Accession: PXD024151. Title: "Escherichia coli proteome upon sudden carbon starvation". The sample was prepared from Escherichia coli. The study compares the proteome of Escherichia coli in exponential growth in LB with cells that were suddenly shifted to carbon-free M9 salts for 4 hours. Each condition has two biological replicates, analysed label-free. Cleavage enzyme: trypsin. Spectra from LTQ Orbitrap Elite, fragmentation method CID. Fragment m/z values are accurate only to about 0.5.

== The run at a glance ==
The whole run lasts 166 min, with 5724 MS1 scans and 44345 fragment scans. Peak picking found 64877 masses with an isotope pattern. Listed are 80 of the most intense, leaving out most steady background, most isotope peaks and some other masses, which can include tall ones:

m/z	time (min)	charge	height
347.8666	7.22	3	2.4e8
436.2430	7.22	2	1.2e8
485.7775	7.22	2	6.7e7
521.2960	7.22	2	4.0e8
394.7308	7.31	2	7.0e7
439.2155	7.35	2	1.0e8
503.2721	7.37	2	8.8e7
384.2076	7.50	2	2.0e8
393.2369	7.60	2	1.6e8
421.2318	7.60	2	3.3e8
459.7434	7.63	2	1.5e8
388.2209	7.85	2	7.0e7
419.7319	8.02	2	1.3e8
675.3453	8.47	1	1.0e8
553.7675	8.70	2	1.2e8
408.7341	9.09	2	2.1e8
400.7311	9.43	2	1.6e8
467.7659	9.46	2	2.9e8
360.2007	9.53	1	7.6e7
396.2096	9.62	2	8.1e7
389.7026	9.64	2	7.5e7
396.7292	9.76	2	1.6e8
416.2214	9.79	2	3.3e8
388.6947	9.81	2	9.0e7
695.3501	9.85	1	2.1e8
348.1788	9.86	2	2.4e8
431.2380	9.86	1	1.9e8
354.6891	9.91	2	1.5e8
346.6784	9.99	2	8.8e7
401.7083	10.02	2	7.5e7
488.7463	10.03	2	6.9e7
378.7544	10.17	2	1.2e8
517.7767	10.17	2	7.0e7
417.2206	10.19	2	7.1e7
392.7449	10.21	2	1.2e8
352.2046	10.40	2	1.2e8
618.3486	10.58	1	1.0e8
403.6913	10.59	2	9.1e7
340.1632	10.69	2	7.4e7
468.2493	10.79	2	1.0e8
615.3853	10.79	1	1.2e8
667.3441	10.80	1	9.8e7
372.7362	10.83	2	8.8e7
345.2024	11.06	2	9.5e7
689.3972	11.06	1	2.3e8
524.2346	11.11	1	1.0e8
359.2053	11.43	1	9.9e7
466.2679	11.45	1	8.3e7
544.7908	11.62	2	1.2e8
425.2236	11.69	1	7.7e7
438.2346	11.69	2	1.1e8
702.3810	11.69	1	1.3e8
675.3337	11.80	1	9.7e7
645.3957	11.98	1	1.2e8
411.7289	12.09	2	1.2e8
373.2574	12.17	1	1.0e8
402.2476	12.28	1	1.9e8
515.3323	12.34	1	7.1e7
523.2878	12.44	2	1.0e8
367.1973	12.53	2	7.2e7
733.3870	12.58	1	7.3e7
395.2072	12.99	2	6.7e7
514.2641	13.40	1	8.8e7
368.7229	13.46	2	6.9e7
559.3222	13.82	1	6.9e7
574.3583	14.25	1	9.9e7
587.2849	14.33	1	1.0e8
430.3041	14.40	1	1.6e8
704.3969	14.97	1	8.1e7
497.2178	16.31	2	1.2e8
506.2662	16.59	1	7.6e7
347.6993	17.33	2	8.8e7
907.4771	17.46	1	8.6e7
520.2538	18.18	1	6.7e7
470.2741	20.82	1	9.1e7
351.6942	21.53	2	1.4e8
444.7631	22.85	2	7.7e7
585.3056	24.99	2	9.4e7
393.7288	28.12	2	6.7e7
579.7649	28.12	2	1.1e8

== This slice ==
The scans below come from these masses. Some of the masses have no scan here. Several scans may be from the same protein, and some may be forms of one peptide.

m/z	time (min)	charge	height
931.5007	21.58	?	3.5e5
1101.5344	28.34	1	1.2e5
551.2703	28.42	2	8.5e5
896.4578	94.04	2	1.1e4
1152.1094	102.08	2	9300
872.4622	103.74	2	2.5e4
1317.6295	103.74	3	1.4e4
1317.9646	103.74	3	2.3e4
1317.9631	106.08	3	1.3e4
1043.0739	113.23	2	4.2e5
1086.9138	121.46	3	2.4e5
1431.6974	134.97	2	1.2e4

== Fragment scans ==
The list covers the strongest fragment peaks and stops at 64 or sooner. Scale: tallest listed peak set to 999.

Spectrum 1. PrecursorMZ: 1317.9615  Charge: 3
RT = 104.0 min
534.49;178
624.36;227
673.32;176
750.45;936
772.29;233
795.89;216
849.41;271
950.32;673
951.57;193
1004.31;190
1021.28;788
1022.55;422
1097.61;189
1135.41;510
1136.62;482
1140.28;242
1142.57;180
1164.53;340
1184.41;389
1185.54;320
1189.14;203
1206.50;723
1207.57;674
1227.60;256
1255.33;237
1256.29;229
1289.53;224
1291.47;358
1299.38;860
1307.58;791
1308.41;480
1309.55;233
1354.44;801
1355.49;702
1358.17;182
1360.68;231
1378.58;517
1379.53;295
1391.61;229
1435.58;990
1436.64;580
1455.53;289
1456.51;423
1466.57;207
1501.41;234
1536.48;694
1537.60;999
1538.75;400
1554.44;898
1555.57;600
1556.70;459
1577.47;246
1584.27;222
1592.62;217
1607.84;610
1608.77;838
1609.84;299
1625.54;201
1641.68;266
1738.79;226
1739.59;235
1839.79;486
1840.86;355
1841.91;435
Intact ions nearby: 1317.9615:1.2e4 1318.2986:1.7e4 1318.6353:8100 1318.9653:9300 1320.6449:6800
Annotated peaks: 673.32 b7 | 750.45 y7 | 849.41 y8 | 950.32 y9 | 1004.31 b10-NH3 or y10-NH3 | 1021.28 y10 or b10 | 1135.41 y11 | 1184.41 b11 | 1185.54 b11 isotope | 1206.50 y12 | 1207.57 y12 isotope | 1255.33 b12 | 1256.29 b12 isotope | 1289.53 y13-H2O | 1299.38 y27++ | 1307.58 y13 | 1308.41 y13 isotope | 1354.44 b13 | 1355.49 b13 isotope | 1360.68 y14-H2O | 1378.58 y14 | 1379.53 y14 isotope | 1435.58 y15 | 1436.64 y15 isotope | 1455.53 b14 | 1501.41 b31++ | 1536.48 y16 | 1554.44 b15 | 1555.57 b15 isotope | 1592.62 b33-NH3++ or b33-H2O++ | 1607.84 y17 | 1625.54 b16 | 1738.79 y18 | 1839.79 y19 | 1840.86 y19 isotope
Candidates:
  ITGGDNDGKYYAVTVANDGTVTMATGATANATVTDANTTK via the M+1 peak (0.30)
  ITGGDN[Deamidated]DGKYYAVTVANDGTVTMATGATANATVTDANTTK (0.15)
  ITGGDNDGKYYAVTVAN[Deamidated]DGTVTMATGATANATVTDANTTK (0.15)

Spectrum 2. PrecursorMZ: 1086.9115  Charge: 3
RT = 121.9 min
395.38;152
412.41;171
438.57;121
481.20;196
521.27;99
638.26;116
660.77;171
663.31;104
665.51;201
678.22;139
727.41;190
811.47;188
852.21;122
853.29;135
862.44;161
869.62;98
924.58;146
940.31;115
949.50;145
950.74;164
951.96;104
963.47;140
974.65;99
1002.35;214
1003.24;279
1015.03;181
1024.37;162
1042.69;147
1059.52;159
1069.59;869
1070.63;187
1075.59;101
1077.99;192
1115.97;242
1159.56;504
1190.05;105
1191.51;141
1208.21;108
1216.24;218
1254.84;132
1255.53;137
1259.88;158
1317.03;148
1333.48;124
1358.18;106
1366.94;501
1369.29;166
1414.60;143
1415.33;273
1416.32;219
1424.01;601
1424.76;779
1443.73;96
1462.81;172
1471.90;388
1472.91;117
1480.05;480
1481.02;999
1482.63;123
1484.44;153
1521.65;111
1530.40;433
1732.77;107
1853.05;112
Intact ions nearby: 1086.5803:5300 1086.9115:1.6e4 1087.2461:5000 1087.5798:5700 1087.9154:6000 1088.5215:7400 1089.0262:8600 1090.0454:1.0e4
Annotated peaks: 412.41 b4 | 678.22 y6 | 811.47 b8-NH3 or y22+++ | 862.44 y8 | 924.58 b9-NH3 | 949.50 y9 | 1003.24 y18++ | 1059.52 y19++ or y10-H2O | 1115.97 y20++ | 1159.56 y21++ | 1191.51 y11 | 1216.24 y22++ | 1254.84 b12 | 1259.88 y23++ | 1317.03 y24++ | 1366.94 y25++ | 1369.29 b26-H2O++ | 1415.33 y26-H2O++ | 1424.01 y26++ | 1471.90 y27-H2O++ | 1481.02 y27++ | 1530.40 y28++
Candidates:
  AQVINTNSLSLITQN[Deamidated]NINKNQSALSSSIER (0.20)
  AQVINTNSLSLITQNNIN[Deamidated]KNQSALSSSIER (0.20)
  AQVINTNSLSLITQNN[Deamidated]INKNQSALSSSIER (0.20)
  AQVINTNSLSLITQ[Deamidated]NNINKNQSALSSSIER (0.10)
Too few site-determining ions to place the modification firmly.

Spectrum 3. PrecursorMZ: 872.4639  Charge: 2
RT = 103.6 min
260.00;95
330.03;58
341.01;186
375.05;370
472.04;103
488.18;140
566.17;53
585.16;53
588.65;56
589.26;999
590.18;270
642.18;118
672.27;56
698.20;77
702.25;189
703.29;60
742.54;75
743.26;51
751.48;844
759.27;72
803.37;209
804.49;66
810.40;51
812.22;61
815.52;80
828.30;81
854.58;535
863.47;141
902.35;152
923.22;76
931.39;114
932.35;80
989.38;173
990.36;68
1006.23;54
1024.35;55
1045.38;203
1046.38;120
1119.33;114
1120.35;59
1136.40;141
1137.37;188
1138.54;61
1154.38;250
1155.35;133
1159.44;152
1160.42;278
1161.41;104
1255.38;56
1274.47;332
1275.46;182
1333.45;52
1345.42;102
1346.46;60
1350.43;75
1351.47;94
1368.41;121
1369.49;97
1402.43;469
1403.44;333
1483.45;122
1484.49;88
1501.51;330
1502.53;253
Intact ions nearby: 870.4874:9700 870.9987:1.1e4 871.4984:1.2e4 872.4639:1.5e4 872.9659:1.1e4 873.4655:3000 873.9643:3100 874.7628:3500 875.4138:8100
Annotated peaks: 260.00 y2 | 341.01 b3 | 375.05 y3 | 488.18 y4 | 566.17 b6-NH3 | 589.26 y5 | 590.18 y5 isotope | 698.20 b7 | 702.25 y6 | 703.29 y6 isotope | 751.48 y14++ | 803.37 y7 | 804.49 y7 isotope | 812.22 b8 | 815.52 y15++ | 923.22 b9-NH3 | 931.39 y8 | 932.35 y8 isotope | 1024.35 b10-NH3 | 1045.38 y9 | 1046.38 y9 isotope | 1136.40 b11-H2O | 1137.37 b11-NH3 | 1138.54 b11-NH3 isotope | 1154.38 b11 | 1155.35 b11 isotope | 1160.42 y10 | 1161.41 y10 isotope | 1255.38 b12 | 1274.47 y11 | 1275.46 y11 isotope | 1345.42 y12 | 1346.46 y12 isotope | 1350.43 b13-H2O | 1351.47 b13-NH3 | 1368.41 b13 | 1369.49 b13 isotope | 1402.43 y13 | 1403.44 y13 isotope | 1483.45 b14 | 1484.49 b14 isotope | 1501.51 y14 | 1502.53 y14 isotope
Candidates:
  IQVGANDNQTITIDLK via the M+1 peak (0.45)
  IQVGANDNQ[Deamidated]TITIDLK (0.20)
  IQVGANDN[Deamidated]QTITIDLK (0.15)
  IQVGAN[Deamidated]DNQTITIDLK (0.05)

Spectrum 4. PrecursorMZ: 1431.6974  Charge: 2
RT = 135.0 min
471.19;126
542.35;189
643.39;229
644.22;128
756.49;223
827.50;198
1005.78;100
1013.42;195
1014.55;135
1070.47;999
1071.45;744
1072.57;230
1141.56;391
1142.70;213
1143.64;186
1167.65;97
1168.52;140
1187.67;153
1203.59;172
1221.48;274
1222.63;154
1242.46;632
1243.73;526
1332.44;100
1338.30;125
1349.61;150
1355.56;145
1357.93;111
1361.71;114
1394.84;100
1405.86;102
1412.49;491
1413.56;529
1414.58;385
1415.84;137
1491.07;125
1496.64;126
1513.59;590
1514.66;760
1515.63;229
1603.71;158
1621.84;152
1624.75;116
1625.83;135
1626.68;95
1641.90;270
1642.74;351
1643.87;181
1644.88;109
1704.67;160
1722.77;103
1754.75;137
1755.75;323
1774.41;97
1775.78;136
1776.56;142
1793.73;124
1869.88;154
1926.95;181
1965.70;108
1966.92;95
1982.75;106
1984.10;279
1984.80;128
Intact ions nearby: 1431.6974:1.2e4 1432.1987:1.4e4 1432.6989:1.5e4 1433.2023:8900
Annotated peaks: 471.19 y5 | 542.35 y6 | 643.39 y7 | 756.49 y8 | 827.50 y9 | 1013.42 y11 | 1014.55 y11 isotope | 1070.47 y12 | 1071.45 y12 isotope | 1141.56 y13 | 1142.70 y13 isotope | 1203.59 b12-H2O | 1221.48 b12 | 1222.63 b12 isotope | 1242.46 y14 | 1332.44 b13-NH3 | 1349.61 b13 | 1355.56 y15 | 1412.49 y16 | 1413.56 y16 isotope | 1496.64 y17-NH3 | 1513.59 y17 | 1603.71 b16-NH3 | 1624.75 y18-NH3 | 1625.83 y18-NH3 isotope | 1641.90 y18 | 1704.67 b17-NH3 | 1754.75 y19 | 1775.78 b18-NH3 | 1982.75 y22
Candidates:
  TYDSADLNGGNLQTGLTAGGEALTAVAN[Ammonia-loss]GK (0.70)

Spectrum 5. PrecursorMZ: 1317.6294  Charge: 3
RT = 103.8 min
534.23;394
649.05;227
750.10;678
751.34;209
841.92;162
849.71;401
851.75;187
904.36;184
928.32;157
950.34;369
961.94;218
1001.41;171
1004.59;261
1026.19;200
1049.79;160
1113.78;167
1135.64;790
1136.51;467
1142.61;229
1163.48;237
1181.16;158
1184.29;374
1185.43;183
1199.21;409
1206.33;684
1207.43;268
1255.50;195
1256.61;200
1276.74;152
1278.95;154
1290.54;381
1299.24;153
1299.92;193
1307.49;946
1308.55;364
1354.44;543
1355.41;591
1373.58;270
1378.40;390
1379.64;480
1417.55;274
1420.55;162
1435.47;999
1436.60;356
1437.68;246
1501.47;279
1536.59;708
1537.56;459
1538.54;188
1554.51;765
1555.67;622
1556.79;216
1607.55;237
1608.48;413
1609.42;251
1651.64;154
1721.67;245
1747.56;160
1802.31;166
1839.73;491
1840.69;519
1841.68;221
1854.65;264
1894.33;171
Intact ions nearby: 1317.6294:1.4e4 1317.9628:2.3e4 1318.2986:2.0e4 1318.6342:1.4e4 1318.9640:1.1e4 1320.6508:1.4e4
Annotated peaks: 534.23 y5 | 649.05 y6 | 750.10 y7 | 950.34 y9 | 1135.64 y11 | 1136.51 y11 isotope | 1163.48 y24++ or b23-H2O++ | 1184.29 b11 | 1185.43 b11 isotope | 1199.21 y25++ | 1206.33 y12 | 1207.43 y12 isotope | 1255.50 b12 | 1299.24 y27++ | 1307.49 y13 | 1308.55 y13 isotope | 1354.44 b13 | 1373.58 b28++ | 1378.40 y14 | 1417.55 y15-H2O | 1435.47 y15 | 1436.60 y15 isotope | 1501.47 b31++ | 1536.59 y16 | 1537.56 y16 isotope | 1554.51 b15 | 1555.67 b15 isotope | 1607.55 y17 | 1651.64 b34++ | 1721.67 b17-H2O or y18-NH3 | 1802.31 b37++ | 1839.73 y19 | 1840.69 y19 isotope | 1854.65 b18
Candidates:
  ITGGDNDGKYYAVTVANDGTVTMATGATANATVTDANTTK (0.99)

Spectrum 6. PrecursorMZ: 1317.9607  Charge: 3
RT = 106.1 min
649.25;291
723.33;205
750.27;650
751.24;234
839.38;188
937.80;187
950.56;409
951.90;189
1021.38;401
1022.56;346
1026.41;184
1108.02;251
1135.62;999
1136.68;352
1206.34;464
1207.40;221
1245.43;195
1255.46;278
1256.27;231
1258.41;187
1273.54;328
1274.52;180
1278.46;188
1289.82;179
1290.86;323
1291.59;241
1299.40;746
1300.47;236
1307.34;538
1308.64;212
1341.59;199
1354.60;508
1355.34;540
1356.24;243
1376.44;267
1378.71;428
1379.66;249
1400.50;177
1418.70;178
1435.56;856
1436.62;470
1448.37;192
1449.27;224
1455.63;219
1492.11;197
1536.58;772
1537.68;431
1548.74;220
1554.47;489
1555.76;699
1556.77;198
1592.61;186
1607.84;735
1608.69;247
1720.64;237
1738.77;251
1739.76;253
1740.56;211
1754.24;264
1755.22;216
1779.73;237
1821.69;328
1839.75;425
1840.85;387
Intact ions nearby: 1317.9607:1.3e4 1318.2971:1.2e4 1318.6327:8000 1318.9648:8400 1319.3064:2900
Annotated peaks: 649.25 y6 | 750.27 y7 | 751.24 y7 isotope | 950.56 y9 | 1021.38 y10 or b10 | 1135.62 y11 | 1136.68 y11 isotope | 1206.34 y12 | 1207.40 y12 isotope | 1255.46 b12 | 1256.27 b12 isotope | 1258.41 b25++ | 1299.40 y27++ | 1307.34 y13 | 1354.60 b13 | 1378.71 y14 | 1379.66 y14 isotope | 1435.56 y15 | 1436.62 y15 isotope | 1455.63 b14 | 1492.11 b31-H2O++ | 1536.58 y16 | 1537.68 y16 isotope | 1554.47 b15 | 1607.84 y17 | 1720.64 y18-H2O | 1738.77 y18 | 1754.24 y35++ | 1839.75 y19 | 1840.85 y19 isotope
Candidates:
  ITGGDNDGKYYAVTVANDGTVTMATGATANATVTDANTTK via the M+1 peak (0.35)
  ITGGDNDGKYYAVTVANDGTVTMATGATAN[Deamidated]ATVTDANTTK (0.20)
  ITGGDNDGKYYAVTVAN[Deamidated]DGTVTMATGATANATVTDANTTK (0.15)
  ITGGDN[Deamidated]DGKYYAVTVANDGTVTMATGATANATVTDANTTK (0.05)

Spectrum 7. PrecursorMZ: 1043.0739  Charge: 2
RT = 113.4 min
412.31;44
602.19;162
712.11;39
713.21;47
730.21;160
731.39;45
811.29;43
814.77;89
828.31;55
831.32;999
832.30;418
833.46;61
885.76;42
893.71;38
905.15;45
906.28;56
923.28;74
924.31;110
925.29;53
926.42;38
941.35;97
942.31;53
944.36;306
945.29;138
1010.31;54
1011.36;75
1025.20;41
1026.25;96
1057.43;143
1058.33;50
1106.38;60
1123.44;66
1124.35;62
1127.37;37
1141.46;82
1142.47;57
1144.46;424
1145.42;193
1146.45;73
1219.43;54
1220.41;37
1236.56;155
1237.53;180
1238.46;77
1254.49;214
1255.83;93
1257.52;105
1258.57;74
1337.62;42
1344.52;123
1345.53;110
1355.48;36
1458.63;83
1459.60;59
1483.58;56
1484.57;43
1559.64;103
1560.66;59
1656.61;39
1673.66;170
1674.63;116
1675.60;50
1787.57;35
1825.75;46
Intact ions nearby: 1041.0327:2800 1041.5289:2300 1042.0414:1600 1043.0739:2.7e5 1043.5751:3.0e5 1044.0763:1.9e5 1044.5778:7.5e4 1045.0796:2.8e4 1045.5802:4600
Annotated peaks: 602.19 y5 | 730.21 y6 | 731.39 y6 isotope | 811.29 b8-NH3 | 828.31 b8 | 831.32 y7 | 832.30 y7 isotope | 923.28 b9-H2O | 924.31 b9-NH3 | 925.29 b9-NH3 isotope | 941.35 b9 | 942.31 b9 isotope | 944.36 y8 | 945.29 y8 isotope | 1010.31 b10-H2O | 1011.36 b10-NH3 | 1057.43 y9 | 1058.33 y9 isotope | 1123.44 b11-H2O | 1127.37 y10-NH3 | 1141.46 b11 | 1142.47 b11 isotope | 1144.46 y10 | 1145.42 y10 isotope | 1236.56 b12-H2O | 1237.53 b12-NH3 | 1238.46 b12-NH3 isotope | 1254.49 b12 | 1257.52 y11 | 1258.57 y11 isotope | 1337.62 b13-H2O | 1344.52 y12 | 1345.53 y12 isotope | 1355.48 b13 | 1458.63 y13 | 1459.60 y13 isotope | 1483.58 b14 | 1484.57 b14 isotope | 1559.64 y14 | 1560.66 y14 isotope | 1656.61 y15-NH3 | 1673.66 y15 | 1674.63 y15 isotope
Candidates:
  AQVINTNSLSLITQNNINK (0.99)

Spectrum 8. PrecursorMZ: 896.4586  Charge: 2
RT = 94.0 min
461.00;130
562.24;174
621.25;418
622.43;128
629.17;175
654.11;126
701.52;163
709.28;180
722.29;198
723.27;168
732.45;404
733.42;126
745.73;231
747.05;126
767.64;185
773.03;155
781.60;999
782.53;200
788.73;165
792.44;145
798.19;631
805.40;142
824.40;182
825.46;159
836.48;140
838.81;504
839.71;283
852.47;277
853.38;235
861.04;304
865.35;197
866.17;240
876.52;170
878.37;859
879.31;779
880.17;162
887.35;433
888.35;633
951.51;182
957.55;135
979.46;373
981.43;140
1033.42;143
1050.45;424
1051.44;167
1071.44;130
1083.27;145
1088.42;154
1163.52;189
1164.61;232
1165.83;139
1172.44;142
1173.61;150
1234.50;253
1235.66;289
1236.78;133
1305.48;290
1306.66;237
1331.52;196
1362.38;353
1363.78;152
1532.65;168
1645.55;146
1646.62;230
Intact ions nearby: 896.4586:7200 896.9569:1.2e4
Annotated peaks: 461.00 y4 | 562.24 y5 | 629.17 b7 | 709.28 y6 | 745.73 y14++ | 781.60 y15++ | 838.81 y16++ | 865.35 y7 | 887.35 parent-H2O++ | 888.35 parent-NH3++ | 979.46 y8 | 1033.42 y9-NH3 | 1050.45 y9 | 1051.44 y9 isotope | 1083.27 b11 | 1163.52 y10 | 1234.50 y11 | 1331.52 b13 | 1362.38 y12 | 1532.65 b15 | 1645.55 b16
Candidates:
  DDAAGQAIANRFTSNIK (0.99)

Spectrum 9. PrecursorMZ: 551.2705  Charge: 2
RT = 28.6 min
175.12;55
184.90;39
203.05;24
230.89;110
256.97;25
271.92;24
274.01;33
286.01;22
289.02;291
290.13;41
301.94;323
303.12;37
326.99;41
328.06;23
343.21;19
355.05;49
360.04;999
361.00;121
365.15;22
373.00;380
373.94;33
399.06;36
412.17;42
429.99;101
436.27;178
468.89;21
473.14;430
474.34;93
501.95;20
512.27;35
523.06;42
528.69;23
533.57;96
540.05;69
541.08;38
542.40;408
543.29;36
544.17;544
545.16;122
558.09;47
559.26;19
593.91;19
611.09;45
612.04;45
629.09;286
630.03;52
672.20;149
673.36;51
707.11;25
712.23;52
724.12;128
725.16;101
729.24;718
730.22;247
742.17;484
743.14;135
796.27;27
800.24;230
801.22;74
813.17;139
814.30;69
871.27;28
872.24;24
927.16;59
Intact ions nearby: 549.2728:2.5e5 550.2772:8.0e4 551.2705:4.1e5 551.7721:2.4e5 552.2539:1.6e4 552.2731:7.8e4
Against scan 8, the neutral mass is about 690.38 Da lighter. Recurring here: scan 8's b7. Shifted by that mass: scan 8's y8 to 289.02 (y2 here), y9 to 360.04 (y3 here), y10 to 473.14 (y4 here), y11 to 544.17 (y5 here), y12 to 672.20 (y6 here).
Annotated peaks: 203.05 a2 | 230.89 b2 | 274.01 a3 | 289.02 y2 | 301.94 b3 | 355.05 b4-H2O | 360.04 y3 | 361.00 y3 isotope | 365.15 y7++ | 373.00 b4 | 373.94 b4 isotope | 429.99 b5 | 436.27 y9++ | 473.14 y4 | 540.05 b6-H2O | 542.40 parent-H2O++ | 544.17 y5 | 545.16 y5 isotope | 558.09 b6 | 559.26 b6 isotope | 611.09 b7-H2O | 629.09 b7 | 630.03 b7 isotope | 672.20 y6 | 673.36 y6 isotope | 712.23 y7-NH3 | 724.12 b8-H2O | 729.24 y7 | 730.22 y7 isotope | 742.17 b8 | 743.14 b8 isotope | 796.27 b9-NH3 | 800.24 y8 | 801.22 y8 isotope | 813.17 b9 | 814.30 b9 isotope | 871.27 y9 | 927.16 b10
Candidates:
  DDAAGQAIANR (0.99)

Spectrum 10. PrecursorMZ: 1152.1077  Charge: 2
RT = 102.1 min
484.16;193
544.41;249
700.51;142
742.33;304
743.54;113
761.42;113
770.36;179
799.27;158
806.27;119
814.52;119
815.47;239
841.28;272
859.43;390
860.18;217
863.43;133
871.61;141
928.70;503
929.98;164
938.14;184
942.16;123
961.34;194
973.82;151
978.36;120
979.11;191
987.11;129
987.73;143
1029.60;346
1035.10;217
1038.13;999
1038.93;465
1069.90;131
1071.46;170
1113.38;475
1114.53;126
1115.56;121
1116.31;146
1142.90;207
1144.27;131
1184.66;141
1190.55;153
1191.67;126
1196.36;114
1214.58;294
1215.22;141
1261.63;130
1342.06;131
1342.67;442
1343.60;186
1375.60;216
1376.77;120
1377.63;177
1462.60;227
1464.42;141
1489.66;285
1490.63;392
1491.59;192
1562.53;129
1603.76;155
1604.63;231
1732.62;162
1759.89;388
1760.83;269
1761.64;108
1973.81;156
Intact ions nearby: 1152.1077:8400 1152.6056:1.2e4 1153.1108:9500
Annotated peaks: 544.41 y5 | 700.51 y7 | 742.33 b6 | 814.52 y8 | 841.28 b7 | 859.43 y16++ | 928.70 b8 or b17-H2O++ | 961.34 y9 | 973.82 y18++ | 987.11 b18++ | 1038.13 y19++ | 1113.38 b10 | 1114.53 b10 isotope | 1142.90 parent-H2O++ | 1190.55 y11 | 1191.67 y11 isotope | 1214.58 b11 | 1342.67 b12 | 1343.60 b12 isotope | 1375.60 y13 | 1376.77 y13 isotope | 1462.60 y14 | 1489.66 b13 | 1603.76 b14 | 1759.89 b16 | 1760.83 b16 isotope
Candidates:
  LDEIDRVSGQTQFNGVNVLAK (0.99)

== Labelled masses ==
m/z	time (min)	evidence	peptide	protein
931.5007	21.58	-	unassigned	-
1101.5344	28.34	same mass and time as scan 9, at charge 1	DDAAGQAIANR	fliC
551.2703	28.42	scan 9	DDAAGQAIANR	fliC
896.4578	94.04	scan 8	DDAAGQAIANRFTSNIK	fliC
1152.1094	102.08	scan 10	LDEIDRVSGQTQFNGVNVLAK	fliC
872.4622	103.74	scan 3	IQVGANDNQTITIDLK via the M+1 peak (modification uncertain)	fliC
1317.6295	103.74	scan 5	ITGGDNDGKYYAVTVANDGTVTMATGATANATVTDANTTK	fliC
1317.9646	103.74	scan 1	ITGGDNDGKYYAVTVANDGTVTMATGATANATVTDANTTK via the M+1 peak (only a guess)	fliC, if the peptide is right
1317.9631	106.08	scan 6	ITGGDNDGKYYAVTVANDGTVTMATGATANATVTDANTTK via the M+1 peak (only a guess)	fliC, if the peptide is right
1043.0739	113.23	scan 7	AQVINTNSLSLITQNNINK	fliC
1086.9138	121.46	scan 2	AQVINTNSLSLITQN[Deamidated]NINKNQSALSSSIER (only a guess)	fliC, if the peptide is right
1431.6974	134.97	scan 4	TYDSADLNGGNLQTGLTAGGEALTAVAN[Ammonia-loss]GK (uncertain)	fliC, if the peptide is right

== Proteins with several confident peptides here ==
- Scans 3, 5, 7, 8, 9 and 10: 6 peptides of Flagellin (fliC, P04949). These scans cover residues 2-20, 43-59, 120-140, 146-161 and 236-275 of its 498 residues. Scans 1, 2, 4 and 6 may belong here too.